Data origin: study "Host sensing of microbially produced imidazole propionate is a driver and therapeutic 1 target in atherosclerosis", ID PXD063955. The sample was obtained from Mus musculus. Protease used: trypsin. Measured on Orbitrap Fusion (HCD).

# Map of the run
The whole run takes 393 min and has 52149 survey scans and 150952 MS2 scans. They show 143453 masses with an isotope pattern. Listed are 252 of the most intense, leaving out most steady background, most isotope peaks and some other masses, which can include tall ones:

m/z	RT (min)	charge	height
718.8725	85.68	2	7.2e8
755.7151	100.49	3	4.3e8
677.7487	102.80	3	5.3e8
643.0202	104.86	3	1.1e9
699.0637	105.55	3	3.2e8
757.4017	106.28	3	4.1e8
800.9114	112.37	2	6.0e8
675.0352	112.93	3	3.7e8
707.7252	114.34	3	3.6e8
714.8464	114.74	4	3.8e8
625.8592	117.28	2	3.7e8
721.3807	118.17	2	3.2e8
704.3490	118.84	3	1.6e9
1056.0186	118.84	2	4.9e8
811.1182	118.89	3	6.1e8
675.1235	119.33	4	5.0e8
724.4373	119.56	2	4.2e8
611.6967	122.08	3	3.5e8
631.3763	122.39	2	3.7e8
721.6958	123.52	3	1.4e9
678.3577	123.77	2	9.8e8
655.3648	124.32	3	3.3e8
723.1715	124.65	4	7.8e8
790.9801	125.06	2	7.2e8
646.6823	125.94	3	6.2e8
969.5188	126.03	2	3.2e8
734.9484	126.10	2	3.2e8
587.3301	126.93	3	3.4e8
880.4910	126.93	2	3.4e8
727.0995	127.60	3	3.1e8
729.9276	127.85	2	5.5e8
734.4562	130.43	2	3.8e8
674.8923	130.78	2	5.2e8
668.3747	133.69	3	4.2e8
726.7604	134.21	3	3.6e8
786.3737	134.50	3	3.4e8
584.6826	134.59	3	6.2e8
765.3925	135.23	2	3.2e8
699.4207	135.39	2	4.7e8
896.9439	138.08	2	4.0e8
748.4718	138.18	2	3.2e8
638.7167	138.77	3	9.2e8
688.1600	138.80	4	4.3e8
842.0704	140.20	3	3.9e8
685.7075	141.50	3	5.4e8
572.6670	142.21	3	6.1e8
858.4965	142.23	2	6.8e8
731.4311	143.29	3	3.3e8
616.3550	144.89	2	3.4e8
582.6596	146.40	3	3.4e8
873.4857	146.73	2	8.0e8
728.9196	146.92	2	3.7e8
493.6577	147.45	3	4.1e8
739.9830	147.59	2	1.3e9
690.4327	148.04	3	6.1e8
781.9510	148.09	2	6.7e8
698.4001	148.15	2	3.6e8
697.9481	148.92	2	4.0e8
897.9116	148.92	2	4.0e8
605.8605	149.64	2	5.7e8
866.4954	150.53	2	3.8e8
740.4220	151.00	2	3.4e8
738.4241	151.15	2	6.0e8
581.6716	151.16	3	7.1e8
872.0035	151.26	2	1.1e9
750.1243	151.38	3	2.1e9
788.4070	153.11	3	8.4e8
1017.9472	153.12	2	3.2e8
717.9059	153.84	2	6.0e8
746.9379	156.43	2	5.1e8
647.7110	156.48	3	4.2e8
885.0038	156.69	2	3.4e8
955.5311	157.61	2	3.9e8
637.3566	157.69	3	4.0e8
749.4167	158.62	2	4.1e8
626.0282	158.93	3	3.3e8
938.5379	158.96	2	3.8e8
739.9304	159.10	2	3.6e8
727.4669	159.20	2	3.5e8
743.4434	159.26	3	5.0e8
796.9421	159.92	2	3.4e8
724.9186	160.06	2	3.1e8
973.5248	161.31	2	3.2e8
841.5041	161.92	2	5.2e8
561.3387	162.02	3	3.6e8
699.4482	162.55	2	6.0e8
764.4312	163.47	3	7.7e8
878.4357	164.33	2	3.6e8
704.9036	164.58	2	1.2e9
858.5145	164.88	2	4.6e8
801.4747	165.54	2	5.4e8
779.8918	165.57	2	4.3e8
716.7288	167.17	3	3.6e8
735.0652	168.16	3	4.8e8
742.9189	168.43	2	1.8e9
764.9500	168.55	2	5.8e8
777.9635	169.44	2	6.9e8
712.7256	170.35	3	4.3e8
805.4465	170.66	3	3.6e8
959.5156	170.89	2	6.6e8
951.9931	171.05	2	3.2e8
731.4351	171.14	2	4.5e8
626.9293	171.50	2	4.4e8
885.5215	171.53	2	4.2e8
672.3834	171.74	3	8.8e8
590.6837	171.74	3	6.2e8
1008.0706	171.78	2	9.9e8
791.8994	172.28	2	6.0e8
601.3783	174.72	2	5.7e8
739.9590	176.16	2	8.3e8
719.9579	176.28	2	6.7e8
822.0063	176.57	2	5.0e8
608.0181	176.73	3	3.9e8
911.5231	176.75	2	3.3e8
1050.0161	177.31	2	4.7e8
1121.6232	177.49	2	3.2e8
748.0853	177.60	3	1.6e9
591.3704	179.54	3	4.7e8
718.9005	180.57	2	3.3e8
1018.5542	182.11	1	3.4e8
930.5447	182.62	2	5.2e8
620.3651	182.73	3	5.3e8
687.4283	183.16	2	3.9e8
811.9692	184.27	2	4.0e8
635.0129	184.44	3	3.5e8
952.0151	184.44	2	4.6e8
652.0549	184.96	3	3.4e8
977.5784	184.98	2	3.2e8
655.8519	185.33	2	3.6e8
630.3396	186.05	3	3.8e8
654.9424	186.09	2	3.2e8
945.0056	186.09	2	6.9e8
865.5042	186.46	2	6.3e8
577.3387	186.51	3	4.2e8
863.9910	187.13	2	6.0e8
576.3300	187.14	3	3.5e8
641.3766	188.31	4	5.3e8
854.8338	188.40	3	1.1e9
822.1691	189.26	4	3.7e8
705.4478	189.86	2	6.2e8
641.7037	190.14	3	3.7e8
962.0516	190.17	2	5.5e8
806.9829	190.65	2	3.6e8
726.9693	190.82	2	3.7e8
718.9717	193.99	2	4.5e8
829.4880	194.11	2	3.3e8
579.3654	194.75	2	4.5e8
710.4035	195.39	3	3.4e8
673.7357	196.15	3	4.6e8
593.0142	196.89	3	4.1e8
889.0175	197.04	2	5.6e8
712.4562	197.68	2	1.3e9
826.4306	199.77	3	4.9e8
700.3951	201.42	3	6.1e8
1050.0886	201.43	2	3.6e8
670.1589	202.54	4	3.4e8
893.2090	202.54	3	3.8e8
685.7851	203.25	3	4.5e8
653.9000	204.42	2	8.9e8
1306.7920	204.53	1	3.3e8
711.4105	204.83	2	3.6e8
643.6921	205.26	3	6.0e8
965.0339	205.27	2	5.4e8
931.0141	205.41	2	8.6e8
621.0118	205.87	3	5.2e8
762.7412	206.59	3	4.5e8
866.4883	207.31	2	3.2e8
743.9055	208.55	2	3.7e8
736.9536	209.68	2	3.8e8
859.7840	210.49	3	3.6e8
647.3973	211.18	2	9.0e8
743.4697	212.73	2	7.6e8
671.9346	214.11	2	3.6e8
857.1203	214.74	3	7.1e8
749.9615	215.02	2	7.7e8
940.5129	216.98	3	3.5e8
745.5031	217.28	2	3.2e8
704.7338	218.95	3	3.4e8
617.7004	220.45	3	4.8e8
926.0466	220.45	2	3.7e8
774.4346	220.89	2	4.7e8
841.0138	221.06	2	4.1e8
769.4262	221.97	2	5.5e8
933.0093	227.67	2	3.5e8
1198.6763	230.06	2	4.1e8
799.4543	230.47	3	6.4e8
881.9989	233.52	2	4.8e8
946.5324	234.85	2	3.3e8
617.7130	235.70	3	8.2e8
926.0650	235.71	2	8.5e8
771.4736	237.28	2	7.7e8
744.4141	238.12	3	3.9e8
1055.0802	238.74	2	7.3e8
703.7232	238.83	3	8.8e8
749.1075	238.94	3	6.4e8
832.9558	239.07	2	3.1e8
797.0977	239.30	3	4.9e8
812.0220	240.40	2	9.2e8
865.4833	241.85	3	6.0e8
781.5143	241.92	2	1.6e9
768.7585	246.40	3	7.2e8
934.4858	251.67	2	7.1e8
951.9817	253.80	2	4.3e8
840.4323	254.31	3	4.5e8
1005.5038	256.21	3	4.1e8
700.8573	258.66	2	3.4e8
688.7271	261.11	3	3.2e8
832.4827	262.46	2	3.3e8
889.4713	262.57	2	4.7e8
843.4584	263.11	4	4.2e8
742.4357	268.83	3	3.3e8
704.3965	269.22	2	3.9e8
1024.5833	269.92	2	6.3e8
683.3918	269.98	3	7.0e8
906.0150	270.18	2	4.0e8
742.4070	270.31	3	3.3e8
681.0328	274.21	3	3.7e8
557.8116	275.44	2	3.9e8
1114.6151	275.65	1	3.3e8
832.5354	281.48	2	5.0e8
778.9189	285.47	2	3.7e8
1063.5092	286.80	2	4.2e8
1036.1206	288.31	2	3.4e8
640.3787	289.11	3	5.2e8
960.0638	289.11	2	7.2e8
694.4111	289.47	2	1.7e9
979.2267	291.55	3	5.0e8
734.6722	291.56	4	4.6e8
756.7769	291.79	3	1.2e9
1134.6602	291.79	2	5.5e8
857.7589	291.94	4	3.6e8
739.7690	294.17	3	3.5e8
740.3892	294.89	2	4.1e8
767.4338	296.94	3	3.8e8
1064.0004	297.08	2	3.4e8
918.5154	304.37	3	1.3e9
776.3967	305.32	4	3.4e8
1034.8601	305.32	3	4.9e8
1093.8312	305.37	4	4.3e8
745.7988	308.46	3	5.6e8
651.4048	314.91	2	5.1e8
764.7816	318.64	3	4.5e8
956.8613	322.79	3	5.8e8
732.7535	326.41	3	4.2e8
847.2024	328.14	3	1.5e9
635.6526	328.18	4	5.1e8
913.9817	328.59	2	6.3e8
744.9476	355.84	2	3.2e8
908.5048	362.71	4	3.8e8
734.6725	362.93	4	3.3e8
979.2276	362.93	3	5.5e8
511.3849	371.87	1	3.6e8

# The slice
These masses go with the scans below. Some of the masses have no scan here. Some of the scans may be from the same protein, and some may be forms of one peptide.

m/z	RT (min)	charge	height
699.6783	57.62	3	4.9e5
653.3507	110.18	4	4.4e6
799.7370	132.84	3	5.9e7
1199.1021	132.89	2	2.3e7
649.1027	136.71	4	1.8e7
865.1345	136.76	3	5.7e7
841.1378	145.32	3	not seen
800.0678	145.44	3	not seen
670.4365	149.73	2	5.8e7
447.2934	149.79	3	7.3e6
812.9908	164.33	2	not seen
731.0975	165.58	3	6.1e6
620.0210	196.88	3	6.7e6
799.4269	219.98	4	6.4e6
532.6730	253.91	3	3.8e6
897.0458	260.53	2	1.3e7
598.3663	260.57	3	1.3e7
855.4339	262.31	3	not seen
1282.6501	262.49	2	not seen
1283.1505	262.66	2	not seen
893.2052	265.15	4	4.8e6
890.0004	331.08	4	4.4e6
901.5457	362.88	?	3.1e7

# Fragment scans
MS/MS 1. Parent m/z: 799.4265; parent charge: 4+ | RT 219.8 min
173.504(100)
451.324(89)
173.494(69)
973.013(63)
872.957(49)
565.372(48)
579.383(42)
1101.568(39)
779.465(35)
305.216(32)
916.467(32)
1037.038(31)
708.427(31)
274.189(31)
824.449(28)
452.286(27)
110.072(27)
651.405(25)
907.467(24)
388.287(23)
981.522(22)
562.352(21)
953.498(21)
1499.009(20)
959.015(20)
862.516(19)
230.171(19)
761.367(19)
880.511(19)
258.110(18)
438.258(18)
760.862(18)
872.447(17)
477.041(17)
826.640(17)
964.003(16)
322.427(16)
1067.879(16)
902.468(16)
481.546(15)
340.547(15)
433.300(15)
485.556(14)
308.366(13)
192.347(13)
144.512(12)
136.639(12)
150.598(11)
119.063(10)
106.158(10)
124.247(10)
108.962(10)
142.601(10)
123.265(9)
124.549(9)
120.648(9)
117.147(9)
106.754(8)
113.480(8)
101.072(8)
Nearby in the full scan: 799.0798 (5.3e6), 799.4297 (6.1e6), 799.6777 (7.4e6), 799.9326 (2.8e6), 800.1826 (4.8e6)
Possible sequences: {"[TMTpro]-FLGSDEEDK[TMTpro]DSLQELTAEQK[TMTpro]": "99%"}
Interpreted peaks:
101.07: Q immonium
258.11: internal QE
305.22: cleaved tag
451.32: y1
452.29: b1
562.35: y2-NH3
565.37: b2
579.38: y2
708.43: y3
779.47: y4
824.45: b5
872.96: b10++
880.51: y5
907.47: b11-H2O++
916.47: b11++
953.50: b6
964.00: b12-H2O++
973.01: b12++
1037.04: b13++
1101.57: b14++

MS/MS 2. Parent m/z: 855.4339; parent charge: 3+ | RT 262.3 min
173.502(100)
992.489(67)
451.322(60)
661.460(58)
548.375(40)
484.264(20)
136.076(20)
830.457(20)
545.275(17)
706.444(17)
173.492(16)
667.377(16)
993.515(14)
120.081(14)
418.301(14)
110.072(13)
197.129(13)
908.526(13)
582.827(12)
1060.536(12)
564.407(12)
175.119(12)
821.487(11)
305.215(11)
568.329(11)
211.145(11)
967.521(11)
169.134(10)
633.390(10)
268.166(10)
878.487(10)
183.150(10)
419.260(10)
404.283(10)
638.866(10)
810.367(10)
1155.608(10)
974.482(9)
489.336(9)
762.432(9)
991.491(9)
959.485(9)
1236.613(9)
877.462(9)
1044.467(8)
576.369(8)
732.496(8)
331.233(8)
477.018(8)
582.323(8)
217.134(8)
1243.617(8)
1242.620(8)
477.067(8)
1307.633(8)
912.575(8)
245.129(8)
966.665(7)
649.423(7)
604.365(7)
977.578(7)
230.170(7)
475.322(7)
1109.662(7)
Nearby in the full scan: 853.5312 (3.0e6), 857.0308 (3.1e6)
Possible sequences: {"[TMTpro]-LASGEDDPFASDFSC[Carbamidomethyl]PIK[TMTpro]": "99%"}
Interpreted peaks:
120.08: F immonium
305.22: cleaved tag
331.23: y3++
418.30: b1
451.32: y1
489.34: b2
548.38: a3
564.41: y2
576.37: b3
633.39: b4
661.46: y3
762.43: b5
821.49: y4
877.46: b6
908.53: y5
974.48: b7-H2O
992.49: b7
1236.61: b9
1307.63: b10

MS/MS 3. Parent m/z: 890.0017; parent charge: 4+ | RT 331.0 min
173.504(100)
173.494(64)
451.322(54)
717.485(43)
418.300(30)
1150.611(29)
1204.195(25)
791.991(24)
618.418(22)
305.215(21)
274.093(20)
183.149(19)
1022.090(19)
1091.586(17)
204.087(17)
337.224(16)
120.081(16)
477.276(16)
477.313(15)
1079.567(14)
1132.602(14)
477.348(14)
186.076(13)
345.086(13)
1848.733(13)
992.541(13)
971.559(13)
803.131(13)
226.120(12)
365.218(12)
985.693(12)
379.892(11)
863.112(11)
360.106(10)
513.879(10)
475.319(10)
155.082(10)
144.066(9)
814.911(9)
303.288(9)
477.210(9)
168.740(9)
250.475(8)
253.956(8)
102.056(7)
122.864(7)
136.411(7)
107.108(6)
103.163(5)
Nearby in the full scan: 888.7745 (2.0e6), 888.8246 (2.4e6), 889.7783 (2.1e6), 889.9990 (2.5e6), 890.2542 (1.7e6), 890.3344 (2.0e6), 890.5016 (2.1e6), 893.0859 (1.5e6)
Possible sequences: {"[TMTpro]-LSLVC[Carbamidomethyl]DSAPGPITMDLTGDLEALK[TMTpro]K[TMTpro]": "90%"}
Interpreted peaks:
102.06: E immonium
226.12: internal APG
305.22: cleaved tag
365.22: internal PGPI
418.30: b1
451.32: y1
618.42: b3
717.49: b4
791.99: y9++
803.13: y17+++
971.56: y12++
992.54: b6
1022.09: y13++
1079.57: b7
1132.60: b8-H2O
1150.61: b8
1204.20: y17++

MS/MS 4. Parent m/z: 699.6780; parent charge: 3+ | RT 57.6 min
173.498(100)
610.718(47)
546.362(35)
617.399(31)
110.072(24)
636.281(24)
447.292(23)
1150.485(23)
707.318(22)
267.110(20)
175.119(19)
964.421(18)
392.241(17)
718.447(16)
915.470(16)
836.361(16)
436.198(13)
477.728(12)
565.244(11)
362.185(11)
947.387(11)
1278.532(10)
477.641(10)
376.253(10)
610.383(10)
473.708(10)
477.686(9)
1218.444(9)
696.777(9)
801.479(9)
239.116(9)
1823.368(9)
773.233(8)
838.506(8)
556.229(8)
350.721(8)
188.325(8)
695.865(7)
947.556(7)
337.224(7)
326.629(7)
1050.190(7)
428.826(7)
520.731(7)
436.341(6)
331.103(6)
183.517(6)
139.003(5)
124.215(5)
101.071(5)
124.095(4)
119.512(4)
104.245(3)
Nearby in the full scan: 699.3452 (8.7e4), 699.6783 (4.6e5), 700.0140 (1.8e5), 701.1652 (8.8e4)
Possible sequences: {"[TMTpro]-AAVATTQGEQEAAETC[Carbamidomethyl]R": "99%"}
Interpreted peaks:
101.07: Q immonium
175.12: y1
376.25: b1
436.20: y3
447.29: b2
473.71: y8-H2O++
546.36: b3
565.24: y4
617.40: b4
636.28: y5
707.32: y6
718.45: b5
801.48: b6-H2O
836.36: y7
947.39: y8-NH3
947.56: b7
964.42: y8
1150.49: y10
1278.53: y11

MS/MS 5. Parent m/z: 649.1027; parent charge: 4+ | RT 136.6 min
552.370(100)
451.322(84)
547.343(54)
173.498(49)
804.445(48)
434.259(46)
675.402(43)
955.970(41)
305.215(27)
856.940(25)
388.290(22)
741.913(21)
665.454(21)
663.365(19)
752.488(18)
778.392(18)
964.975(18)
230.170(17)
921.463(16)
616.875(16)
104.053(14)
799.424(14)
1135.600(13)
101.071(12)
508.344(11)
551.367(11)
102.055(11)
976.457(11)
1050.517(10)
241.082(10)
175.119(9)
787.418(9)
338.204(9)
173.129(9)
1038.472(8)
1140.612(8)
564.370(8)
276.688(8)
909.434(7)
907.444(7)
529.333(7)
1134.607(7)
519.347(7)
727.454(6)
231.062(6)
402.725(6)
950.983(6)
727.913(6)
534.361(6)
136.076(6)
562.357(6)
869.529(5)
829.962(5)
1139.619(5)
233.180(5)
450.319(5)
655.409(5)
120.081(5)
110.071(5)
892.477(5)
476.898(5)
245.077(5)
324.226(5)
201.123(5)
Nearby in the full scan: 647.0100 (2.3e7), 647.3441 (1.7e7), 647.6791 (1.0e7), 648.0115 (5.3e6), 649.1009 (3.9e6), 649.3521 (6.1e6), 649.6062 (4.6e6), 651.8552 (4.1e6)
Possible sequences: {"[TMTpro]-ELQEMDK[TMTpro]DDESLTK[TMTpro]": "99%"}
Interpreted peaks:
101.07: Q immonium
102.06: E immonium
104.05: M immonium
173.13: internal SL-CO
201.12: internal SL
231.06: internal DD
245.08: internal DE
276.69: y2++
305.22: cleaved tag
324.23: y3-H2O++
434.26: b1
451.32: y1
519.35: a2
529.33: b2-H2O
534.36: y2-H2O
547.34: b2
552.37: y2
663.37: internal DK[TMTpro]D
665.45: y3
675.40: b3
741.91: b7++
752.49: y4
778.39: internal DK[TMTpro]DD
787.42: b4-NH3
799.42: b8++
804.45: b4
829.96: y9++
856.94: b9++
921.46: b10++
955.97: b11-H2O++
964.98: b11++
1050.52: b6

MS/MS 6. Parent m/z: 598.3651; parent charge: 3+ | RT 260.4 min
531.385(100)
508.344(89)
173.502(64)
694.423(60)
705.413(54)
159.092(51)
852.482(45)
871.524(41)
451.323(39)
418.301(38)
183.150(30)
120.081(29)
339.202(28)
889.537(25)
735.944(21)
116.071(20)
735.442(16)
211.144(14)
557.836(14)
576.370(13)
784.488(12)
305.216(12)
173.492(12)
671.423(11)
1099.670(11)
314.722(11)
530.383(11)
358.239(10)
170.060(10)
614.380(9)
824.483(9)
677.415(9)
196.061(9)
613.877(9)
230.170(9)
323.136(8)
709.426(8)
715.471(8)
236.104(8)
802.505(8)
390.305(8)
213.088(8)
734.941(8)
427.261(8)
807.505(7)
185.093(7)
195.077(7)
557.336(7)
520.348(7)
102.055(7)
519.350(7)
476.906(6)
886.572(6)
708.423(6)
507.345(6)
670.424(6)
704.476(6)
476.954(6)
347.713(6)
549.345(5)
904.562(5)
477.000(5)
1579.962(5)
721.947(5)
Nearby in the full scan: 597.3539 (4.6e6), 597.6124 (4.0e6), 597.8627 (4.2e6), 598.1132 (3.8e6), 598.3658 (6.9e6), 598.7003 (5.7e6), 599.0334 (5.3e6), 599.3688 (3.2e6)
Possible sequences: {"[TMTpro]-LLPSSSPLWGK[TMTpro]": "99%"}
Interpreted peaks:
159.09: W immonium
183.15: internal LP-CO
185.09: internal PS
211.14: internal LP
305.22: cleaved tag
339.20: y3-NH3++
347.71: y3++
390.31: a1
418.30: b1
451.32: y1
508.34: y2
531.39: b2
694.42: y3
715.47: b4
784.49: b5-H2O
802.51: b5
807.51: y4
871.52: b6-H2O
889.54: b6
904.56: y5
1099.67: b8

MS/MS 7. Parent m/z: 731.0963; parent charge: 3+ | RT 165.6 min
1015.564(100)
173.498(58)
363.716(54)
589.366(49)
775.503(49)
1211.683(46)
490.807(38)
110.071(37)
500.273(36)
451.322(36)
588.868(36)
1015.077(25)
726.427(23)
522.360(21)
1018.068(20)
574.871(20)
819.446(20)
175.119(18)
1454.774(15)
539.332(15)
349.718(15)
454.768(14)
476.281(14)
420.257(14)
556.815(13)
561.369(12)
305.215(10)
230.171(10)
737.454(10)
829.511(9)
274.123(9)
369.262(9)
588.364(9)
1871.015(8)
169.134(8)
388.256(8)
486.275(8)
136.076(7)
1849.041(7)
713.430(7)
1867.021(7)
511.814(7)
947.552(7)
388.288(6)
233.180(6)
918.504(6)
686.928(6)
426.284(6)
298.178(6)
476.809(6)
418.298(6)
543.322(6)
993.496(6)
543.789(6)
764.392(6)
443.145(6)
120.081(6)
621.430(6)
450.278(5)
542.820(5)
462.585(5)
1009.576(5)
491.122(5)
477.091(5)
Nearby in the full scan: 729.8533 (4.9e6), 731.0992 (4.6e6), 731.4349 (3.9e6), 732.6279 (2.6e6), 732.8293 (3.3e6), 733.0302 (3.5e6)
Possible sequences: {"[TMTpro]-K[TMTpro]NEPVPVTLAMVER": "99%"}
Interpreted peaks:
175.12: y1
298.18: internal PVT
305.22: cleaved tag
369.26: b1++
426.28: b2++
490.81: b3++
539.33: b4++
588.87: b5++
686.93: b7++
737.45: b8++
819.45: y7
829.51: b10++
918.50: y8
1015.56: y9
1211.68: y11
1454.77: y13
Likely interfering peptide: [TMTpro]-GNIHIC[Carbamidomethyl]LMGDPGVAK[TMTpro]/3 at m/z 730.74, with y1 451.32, b2 476.28, y2 522.36, b3 589.37, y3 621.43, b4 726.43, y5 775.50, y7 947.55

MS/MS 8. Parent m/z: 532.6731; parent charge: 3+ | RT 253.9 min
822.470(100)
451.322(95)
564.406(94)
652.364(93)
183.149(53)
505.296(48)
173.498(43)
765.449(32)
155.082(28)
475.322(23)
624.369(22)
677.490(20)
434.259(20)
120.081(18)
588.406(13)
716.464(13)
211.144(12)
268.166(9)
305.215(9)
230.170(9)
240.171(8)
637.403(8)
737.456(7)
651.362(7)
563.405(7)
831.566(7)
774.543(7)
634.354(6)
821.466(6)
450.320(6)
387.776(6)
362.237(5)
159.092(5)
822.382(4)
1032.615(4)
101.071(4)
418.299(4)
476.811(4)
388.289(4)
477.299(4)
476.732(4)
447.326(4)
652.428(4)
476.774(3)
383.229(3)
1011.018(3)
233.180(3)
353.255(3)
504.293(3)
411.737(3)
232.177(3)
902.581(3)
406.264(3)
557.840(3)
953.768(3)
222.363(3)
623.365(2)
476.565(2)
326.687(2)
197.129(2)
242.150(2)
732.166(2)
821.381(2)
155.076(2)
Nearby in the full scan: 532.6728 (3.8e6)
Possible sequences: {"[TMTpro]-EAFLGPILK[TMTpro]": "99%"}
Interpreted peaks:
120.08: F immonium
155.08: internal GP
183.15: internal PI-CO
211.14: internal PI
268.17: internal LGP
305.22: cleaved tag
387.78: y4++
406.26: a1
434.26: b1
451.32: y1
477.30: a2
505.30: b2
564.41: y2
624.37: a3
634.35: b3-H2O
652.36: b3
677.49: y3
737.46: a4
765.45: b4
774.54: y4
822.47: b5
831.57: y5
1032.62: b7

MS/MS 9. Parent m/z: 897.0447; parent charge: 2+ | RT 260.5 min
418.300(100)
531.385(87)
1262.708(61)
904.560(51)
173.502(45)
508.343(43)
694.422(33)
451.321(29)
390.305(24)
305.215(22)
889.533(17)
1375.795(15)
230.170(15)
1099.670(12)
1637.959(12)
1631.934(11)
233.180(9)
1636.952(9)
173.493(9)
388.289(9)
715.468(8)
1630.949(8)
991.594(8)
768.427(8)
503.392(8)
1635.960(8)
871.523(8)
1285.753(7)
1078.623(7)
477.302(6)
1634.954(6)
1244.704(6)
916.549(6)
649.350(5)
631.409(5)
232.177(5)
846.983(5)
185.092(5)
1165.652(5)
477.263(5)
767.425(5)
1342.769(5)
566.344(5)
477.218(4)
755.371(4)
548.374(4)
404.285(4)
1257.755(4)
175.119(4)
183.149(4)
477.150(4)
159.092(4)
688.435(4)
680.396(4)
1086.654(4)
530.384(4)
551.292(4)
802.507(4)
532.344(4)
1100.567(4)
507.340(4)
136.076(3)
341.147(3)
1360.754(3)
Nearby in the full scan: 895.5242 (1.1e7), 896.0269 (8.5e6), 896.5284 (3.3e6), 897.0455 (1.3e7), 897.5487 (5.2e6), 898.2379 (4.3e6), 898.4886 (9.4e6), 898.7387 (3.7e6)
The same neutral mass as scan 6, at another charge and at about the same time. Recurring here: that scan's b4, b5, b6, b8, y1, y2, y3 and y5.
Possible sequences: {"[TMTpro]-LLPSSSPLWGK[TMTpro]": "99%"}
Interpreted peaks:
159.09: W immonium
185.09: internal PS
305.22: cleaved tag
390.31: a1
418.30: b1
451.32: y1
503.39: a2
508.34: y2
531.39: b2
694.42: y3
715.47: b4
802.51: b5
871.52: b6-H2O
889.53: b6
904.56: y5
991.59: y6
1078.62: y7
1099.67: b8
1165.65: y8
1244.70: y9-H2O
1257.76: a9
1262.71: y9
1285.75: b9
1342.77: b10
1375.80: y10

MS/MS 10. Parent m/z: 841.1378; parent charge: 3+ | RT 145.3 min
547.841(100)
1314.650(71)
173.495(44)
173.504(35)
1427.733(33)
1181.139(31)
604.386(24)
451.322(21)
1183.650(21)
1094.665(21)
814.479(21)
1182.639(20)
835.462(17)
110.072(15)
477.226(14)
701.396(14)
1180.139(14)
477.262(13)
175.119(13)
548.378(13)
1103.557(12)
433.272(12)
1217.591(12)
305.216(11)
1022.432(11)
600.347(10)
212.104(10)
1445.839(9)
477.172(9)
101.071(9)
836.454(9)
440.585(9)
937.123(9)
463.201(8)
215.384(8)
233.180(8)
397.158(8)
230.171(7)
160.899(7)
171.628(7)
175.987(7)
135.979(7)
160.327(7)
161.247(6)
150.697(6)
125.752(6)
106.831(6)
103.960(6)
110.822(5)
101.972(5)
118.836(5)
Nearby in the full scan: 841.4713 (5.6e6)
Possible sequences: {"[TMTpro]-K[TMTpro]LEDIPNC[Carbamidomethyl]EITPVQTR": "99%"}
Interpreted peaks:
101.07: Q immonium
175.12: y1
212.10: internal PN
305.22: cleaved tag
547.84: b4++
600.35: y5
604.39: b5++
701.40: y6
814.48: y7
835.46: parent-NH3+++
1094.67: b4
1103.56: y9
1217.59: y10
1314.65: y11
1427.73: y12

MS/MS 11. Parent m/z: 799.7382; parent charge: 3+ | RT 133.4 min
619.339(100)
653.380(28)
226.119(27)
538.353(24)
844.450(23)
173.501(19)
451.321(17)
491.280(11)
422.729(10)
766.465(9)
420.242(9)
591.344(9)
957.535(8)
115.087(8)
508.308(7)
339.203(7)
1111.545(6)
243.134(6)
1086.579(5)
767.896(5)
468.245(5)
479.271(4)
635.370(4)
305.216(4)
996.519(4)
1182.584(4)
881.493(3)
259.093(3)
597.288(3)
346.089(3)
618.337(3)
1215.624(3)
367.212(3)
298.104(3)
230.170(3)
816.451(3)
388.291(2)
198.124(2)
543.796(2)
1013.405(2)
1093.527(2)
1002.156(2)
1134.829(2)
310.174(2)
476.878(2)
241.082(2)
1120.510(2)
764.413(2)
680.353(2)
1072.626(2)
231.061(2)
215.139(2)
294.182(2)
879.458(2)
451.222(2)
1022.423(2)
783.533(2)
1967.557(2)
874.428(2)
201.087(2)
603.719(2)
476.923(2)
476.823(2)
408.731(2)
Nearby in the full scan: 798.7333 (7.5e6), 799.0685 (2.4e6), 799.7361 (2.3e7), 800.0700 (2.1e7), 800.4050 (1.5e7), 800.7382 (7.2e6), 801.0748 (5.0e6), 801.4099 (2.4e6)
Possible sequences: {"[TMTpro]-DAQPQLEEADDDLDSK[TMTpro]": "99%"}
Interpreted peaks:
198.12: internal QP-CO
201.09: internal EA
215.14: internal LE-CO
226.12: internal QP
231.06: internal DD
241.08: internal EE-H2O
243.13: internal LE
259.09: internal EE
305.22: cleaved tag
339.20: internal PQL
346.09: internal DDD
420.24: b1
451.32: y1
468.25: internal PQLE
491.28: b2
538.35: y2
591.34: a3
597.29: internal PQLEE
619.34: b3
635.37: y3-H2O
653.38: y3
766.47: y4
816.45: a5
844.45: b5
881.49: y5
957.54: b6
996.52: y6
1086.58: b7
1093.53: y7-H2O
1111.55: y7
1182.58: y8
1215.62: b8

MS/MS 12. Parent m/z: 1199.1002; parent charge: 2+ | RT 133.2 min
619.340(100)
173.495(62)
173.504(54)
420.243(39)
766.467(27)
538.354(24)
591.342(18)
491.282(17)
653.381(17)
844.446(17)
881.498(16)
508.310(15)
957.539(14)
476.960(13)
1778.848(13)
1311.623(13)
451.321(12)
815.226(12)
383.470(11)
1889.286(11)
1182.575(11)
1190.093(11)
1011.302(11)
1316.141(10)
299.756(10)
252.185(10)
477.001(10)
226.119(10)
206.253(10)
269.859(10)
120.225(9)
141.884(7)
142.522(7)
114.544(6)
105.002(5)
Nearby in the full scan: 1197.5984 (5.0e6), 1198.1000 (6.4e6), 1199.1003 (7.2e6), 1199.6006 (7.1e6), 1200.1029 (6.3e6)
The same neutral mass as scan 11, at another charge and at about the same time. Shared peaks include scan 11's b5, b6, y1, y2, y3, y4, y5 and y8.
Possible sequences: {"[TMTpro]-DAQPQLEEADDDLDSK[TMTpro]": "99%"}
Interpreted peaks:
226.12: internal QP
420.24: b1
451.32: y1
491.28: b2
538.35: y2
591.34: a3
619.34: b3
653.38: y3
766.47: y4
844.45: b5
881.50: y5
957.54: b6
1182.58: y8
1190.09: parent-H2O++
1311.62: y9
1778.85: y13

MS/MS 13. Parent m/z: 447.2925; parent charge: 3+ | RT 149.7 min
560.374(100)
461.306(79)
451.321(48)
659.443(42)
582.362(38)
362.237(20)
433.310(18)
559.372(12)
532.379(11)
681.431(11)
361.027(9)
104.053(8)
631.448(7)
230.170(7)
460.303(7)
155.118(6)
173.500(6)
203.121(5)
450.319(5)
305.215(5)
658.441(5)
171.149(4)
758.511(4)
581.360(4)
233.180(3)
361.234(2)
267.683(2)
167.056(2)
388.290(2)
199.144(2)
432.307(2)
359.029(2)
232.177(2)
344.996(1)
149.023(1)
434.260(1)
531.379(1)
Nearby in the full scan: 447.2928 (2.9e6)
Possible sequences: {"[TMTpro]-GVVVVMK[TMTpro]": "99%"}
Interpreted peaks:
104.05: M immonium
171.15: internal VV-CO
199.14: internal VV
305.22: cleaved tag
362.24: b1
433.31: a2
451.32: y1
461.31: b2
532.38: a3
560.37: b3
582.36: y2
631.45: a4
659.44: b4
681.43: y3
758.51: b5

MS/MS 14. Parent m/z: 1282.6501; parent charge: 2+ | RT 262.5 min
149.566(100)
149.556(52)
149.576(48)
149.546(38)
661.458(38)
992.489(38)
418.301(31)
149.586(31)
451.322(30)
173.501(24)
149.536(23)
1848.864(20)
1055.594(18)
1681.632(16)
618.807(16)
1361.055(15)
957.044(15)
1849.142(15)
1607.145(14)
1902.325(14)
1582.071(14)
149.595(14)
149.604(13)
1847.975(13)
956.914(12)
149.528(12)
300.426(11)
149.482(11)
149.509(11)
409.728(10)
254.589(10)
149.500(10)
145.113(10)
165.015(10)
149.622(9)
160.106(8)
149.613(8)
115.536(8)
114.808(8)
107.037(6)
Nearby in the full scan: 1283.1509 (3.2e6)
Same neutral mass as scan 2, at another charge and at about the same time. The peaks in common include scan 2's b1, b7, y1 and y3.
Possible sequences: {"[TMTpro]-LASGEDDPFASDFSC[Carbamidomethyl]PIK[TMTpro]": "90%"}
Interpreted peaks:
418.30: b1
451.32: y1
661.46: y3
992.49: b7
1055.59: y6

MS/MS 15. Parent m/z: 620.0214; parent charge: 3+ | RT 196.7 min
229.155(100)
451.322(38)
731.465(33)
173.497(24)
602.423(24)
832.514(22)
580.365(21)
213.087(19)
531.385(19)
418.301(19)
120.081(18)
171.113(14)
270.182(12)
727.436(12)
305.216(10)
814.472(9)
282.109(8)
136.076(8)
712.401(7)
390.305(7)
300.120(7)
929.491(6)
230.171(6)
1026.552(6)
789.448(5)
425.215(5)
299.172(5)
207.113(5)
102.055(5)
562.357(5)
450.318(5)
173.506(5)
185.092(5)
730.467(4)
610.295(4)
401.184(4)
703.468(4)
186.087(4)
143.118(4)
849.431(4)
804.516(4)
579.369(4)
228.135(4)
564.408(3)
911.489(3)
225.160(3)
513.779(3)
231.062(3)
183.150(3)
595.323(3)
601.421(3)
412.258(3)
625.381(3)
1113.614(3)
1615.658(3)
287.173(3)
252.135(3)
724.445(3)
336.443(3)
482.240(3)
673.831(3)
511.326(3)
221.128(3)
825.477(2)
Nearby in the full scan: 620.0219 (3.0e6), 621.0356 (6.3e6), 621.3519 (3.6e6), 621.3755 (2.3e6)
Possible sequences: {"[TMTpro]-ILAETPDSFEK[TMTpro]": "99%"}
Interpreted peaks:
102.06: E immonium
120.08: F immonium
185.09: internal PD-CO
213.09: internal PD
282.11: internal PDS-H2O
300.12: internal PDS
305.22: cleaved tag
390.31: a1
418.30: b1
451.32: y1
513.78: y6++
531.39: b2
562.36: y2-H2O
580.37: y2
602.42: b3
703.47: a4
727.44: y3
731.47: b4
804.52: a5
814.47: y4
832.51: b5
911.49: y5-H2O
929.49: y5
1026.55: y6
1113.61: b8-H2O

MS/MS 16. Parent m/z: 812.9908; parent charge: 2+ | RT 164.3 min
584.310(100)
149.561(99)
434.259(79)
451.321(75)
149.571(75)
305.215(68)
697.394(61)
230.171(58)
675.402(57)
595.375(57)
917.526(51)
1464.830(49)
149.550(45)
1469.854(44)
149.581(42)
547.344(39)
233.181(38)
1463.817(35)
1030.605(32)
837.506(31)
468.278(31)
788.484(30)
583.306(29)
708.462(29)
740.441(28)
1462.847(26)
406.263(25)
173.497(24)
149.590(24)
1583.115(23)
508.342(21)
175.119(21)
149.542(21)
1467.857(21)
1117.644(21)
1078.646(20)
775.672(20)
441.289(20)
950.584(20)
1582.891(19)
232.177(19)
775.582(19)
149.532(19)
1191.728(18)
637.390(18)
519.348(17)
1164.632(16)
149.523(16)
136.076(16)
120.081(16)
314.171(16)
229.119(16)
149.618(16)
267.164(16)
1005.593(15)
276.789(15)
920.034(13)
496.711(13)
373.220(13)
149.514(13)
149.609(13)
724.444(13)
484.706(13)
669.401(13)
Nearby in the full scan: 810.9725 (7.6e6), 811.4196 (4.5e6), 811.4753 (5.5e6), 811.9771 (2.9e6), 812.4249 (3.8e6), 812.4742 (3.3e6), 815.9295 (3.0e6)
Possible sequences: {"[TMTpro]-EIQLEISGK[TMTpro]": "99%"}
Interpreted peaks:
305.22: cleaved tag
406.26: a1
434.26: b1
451.32: y1
508.34: y2
519.35: a2
547.34: b2
595.38: y3
675.40: b3
708.46: y4
788.48: b4
837.51: y5
917.53: b5
950.58: y6
1030.61: b6
1078.65: y7
1117.64: b7
1191.73: y8

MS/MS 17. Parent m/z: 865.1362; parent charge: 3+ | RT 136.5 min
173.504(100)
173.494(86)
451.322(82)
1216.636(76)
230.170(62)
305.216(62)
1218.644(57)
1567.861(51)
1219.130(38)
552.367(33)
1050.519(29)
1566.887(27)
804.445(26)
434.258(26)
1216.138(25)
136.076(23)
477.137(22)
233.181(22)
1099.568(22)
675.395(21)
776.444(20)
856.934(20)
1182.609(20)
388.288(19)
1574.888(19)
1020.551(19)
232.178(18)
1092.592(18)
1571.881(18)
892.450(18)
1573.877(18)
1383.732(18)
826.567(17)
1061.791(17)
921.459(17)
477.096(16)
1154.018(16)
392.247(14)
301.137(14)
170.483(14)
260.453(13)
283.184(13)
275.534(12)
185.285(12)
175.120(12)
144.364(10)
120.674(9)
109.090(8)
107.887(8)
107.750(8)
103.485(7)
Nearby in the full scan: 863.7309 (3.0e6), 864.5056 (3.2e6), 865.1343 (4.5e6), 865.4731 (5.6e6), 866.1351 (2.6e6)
Same neutral mass as scan 5, in a different charge state and at about the same time. Recurring here: that scan's b1, b3, b4, b6, b9++, b10++, y1 and y2.
Possible sequences: {"[TMTpro]-ELQEMDK[TMTpro]DDESLTK[TMTpro]": "99%"}
Interpreted peaks:
305.22: cleaved tag
434.26: b1
451.32: y1
552.37: y2
675.40: b3
776.44: a4
804.45: b4
856.93: b9++
921.46: b10++
1050.52: b6

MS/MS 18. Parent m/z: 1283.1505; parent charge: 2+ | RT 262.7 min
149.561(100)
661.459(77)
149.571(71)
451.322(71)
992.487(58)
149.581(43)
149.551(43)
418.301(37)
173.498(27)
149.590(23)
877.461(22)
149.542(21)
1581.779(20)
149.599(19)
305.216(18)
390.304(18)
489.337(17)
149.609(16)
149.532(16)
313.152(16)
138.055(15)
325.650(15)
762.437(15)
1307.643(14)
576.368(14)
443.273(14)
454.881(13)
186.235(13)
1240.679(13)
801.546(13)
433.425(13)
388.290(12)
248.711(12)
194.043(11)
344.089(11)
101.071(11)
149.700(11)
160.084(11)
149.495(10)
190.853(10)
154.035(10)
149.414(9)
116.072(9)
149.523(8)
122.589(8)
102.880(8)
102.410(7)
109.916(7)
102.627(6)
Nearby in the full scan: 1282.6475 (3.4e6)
Possible sequences: {"[TMTpro]-LASGEDDPFASDFSC[Carbamidomethyl]PIK[TMTpro] via the M+1 peak": "99%"}
Interpreted peaks:
305.22: cleaved tag
390.30: a1
418.30: b1
451.32: y1
489.34: b2
576.37: b3
661.46: y3
762.44: b5
877.46: b6
992.49: b7
1307.64: b10

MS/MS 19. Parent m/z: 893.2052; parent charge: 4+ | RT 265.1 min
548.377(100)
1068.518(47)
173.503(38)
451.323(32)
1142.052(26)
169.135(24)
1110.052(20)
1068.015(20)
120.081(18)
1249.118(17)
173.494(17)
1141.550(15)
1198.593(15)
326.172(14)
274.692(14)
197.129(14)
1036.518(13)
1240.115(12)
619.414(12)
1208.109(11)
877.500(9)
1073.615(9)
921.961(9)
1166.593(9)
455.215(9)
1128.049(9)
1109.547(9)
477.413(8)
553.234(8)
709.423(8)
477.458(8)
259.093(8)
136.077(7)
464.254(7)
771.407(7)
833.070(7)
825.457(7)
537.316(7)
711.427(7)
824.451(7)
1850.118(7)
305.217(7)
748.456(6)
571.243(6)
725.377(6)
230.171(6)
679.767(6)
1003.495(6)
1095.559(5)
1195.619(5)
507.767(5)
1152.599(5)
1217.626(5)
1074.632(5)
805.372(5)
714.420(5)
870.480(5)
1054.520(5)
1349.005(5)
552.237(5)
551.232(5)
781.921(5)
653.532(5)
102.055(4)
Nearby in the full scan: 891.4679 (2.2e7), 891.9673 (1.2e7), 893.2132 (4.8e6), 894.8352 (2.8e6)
Possible sequences: not identified

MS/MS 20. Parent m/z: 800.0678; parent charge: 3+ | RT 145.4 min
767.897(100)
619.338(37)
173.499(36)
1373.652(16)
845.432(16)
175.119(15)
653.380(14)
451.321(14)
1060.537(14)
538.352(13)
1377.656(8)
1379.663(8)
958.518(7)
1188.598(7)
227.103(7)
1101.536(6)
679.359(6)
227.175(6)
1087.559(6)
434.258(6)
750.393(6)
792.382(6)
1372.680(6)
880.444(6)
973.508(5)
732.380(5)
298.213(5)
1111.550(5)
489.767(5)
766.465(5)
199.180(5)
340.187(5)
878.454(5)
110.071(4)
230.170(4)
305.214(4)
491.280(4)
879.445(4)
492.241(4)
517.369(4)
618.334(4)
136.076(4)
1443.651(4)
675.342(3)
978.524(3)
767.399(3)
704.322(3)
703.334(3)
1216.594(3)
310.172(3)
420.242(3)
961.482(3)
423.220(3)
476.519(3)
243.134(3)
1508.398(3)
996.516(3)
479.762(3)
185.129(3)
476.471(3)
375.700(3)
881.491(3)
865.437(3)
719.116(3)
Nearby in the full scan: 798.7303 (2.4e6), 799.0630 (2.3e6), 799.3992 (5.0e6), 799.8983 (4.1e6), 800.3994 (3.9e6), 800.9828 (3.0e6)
Compared with scan 11, this peptide measures about 0.99 Da heavier. The peaks in common include scan 11's b3, y1, y2, y3, y4, y5, y6 and y7. Shifted by that mass: that scan's b5 to 845.43, b6 to 958.52, b7 to 1087.56, b8 to 1216.59.
Possible sequences: {"[TMTpro]-DAQPQ[Deamidated]LEEADDDLDSK[TMTpro]": "95%"}
Interpreted peaks:
305.21: cleaved tag
340.19: internal PQ[Deamidated]L
420.24: b1
451.32: y1
491.28: b2
538.35: y2
619.34: b3
653.38: y3
766.47: y4
845.43: b5
881.49: y5
958.52: b6
996.52: y6
1087.56: b7
1111.55: y7
1216.59: b8

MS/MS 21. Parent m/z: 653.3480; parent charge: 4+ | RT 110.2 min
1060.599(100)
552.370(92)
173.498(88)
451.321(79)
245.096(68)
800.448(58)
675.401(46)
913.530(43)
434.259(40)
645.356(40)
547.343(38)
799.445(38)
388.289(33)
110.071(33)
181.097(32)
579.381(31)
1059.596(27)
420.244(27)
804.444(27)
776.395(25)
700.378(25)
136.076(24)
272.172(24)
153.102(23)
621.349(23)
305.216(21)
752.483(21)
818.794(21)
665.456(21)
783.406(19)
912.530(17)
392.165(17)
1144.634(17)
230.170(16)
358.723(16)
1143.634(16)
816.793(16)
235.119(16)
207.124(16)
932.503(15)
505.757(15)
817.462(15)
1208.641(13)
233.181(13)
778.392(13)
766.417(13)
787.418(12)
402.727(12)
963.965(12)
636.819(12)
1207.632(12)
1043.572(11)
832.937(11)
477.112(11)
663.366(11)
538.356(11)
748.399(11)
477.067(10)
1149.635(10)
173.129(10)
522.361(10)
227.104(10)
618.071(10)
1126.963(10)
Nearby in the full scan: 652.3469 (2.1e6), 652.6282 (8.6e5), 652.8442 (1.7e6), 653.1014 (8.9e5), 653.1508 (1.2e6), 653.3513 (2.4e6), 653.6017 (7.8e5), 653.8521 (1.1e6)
Possible sequences: {"[TMTpro]-ELQEM[Oxidation]DK[TMTpro]DDESLTK[TMTpro] via the M+1 peak": "99%"}
Interpreted peaks:
305.22: cleaved tag
434.26: b1
451.32: y1
547.34: b2
552.37: y2
663.37: internal DK[TMTpro]D
665.46: y3
675.40: b3
752.48: y4
778.39: internal DK[TMTpro]DD
787.42: b4-NH3
804.44: b4
963.97: b11-H2O++

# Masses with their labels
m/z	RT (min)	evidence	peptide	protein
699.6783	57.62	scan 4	[TMTpro]-AAVATTQGEQEAAETC[Carbamidomethyl]R	Noc2l
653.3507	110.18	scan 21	[TMTpro]-ELQEM[Oxidation]DK[TMTpro]DDESLTK[TMTpro] via the M+1 peak	Arhgdib
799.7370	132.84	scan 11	[TMTpro]-DAQPQLEEADDDLDSK[TMTpro]	Arhgdib
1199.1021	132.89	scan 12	[TMTpro]-DAQPQLEEADDDLDSK[TMTpro]	Arhgdib
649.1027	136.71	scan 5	[TMTpro]-ELQEMDK[TMTpro]DDESLTK[TMTpro]	Arhgdib
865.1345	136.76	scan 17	[TMTpro]-ELQEMDK[TMTpro]DDESLTK[TMTpro]	Arhgdib
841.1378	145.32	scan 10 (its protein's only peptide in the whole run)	[TMTpro]-K[TMTpro]LEDIPNC[Carbamidomethyl]EITPVQTR	Mis12 (rests on one peptide)
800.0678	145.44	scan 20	[TMTpro]-DAQPQ[Deamidated]LEEADDDLDSK[TMTpro]	Arhgdib
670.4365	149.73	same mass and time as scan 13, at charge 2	[TMTpro]-GVVVVMK[TMTpro]	Rpl28
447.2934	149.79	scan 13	[TMTpro]-GVVVVMK[TMTpro]	Rpl28
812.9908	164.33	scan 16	[TMTpro]-EIQLEISGK[TMTpro]	Noc2l
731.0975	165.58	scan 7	[TMTpro]-K[TMTpro]NEPVPVTLAMVER	Noc2l
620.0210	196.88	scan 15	[TMTpro]-ILAETPDSFEK[TMTpro]	Nup88
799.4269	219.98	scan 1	[TMTpro]-FLGSDEEDK[TMTpro]DSLQELTAEQK[TMTpro]	Nup88
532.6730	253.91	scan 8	[TMTpro]-EAFLGPILK[TMTpro]	Noc2l
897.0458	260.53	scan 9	[TMTpro]-LLPSSSPLWGK[TMTpro]	Noc2l
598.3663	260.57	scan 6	[TMTpro]-LLPSSSPLWGK[TMTpro]	Noc2l
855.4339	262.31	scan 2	[TMTpro]-LASGEDDPFASDFSC[Carbamidomethyl]PIK[TMTpro]	Nup88
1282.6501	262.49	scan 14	[TMTpro]-LASGEDDPFASDFSC[Carbamidomethyl]PIK[TMTpro]	Nup88
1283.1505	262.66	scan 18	[TMTpro]-LASGEDDPFASDFSC[Carbamidomethyl]PIK[TMTpro] via the M+1 peak	Nup88
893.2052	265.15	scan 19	unknown	-
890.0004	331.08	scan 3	[TMTpro]-LSLVC[Carbamidomethyl]DSAPGPITMDLTGDLEALK[TMTpro]K[TMTpro]	Arhgdib
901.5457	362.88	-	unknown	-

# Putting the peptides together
- Scans 1, 2, 14, 15 and 18: 3 peptides of Nuclear pore complex protein Nup88 (Nup88, Q8CEC0). These scans cover residues 378-395, 428-447 and 522-532 of its 753 residues.
- Scans 3, 5, 11, 12, 17, 20 and 21: 3 peptides of Rho GDP-dissociation inhibitor 2 (Arhgdib, Q61599). These scans cover residues 5-20, 33-46 and 71-95 of its 200 residues.
- Scans 4, 6, 7, 8, 9 and 16: 5 peptides of Nucleolar complex protein 2 homolog (Noc2l, Q9WV70). These scans cover residues 144-157, 180-196, 236-246, 327-335 and 630-638 of its 747 residues.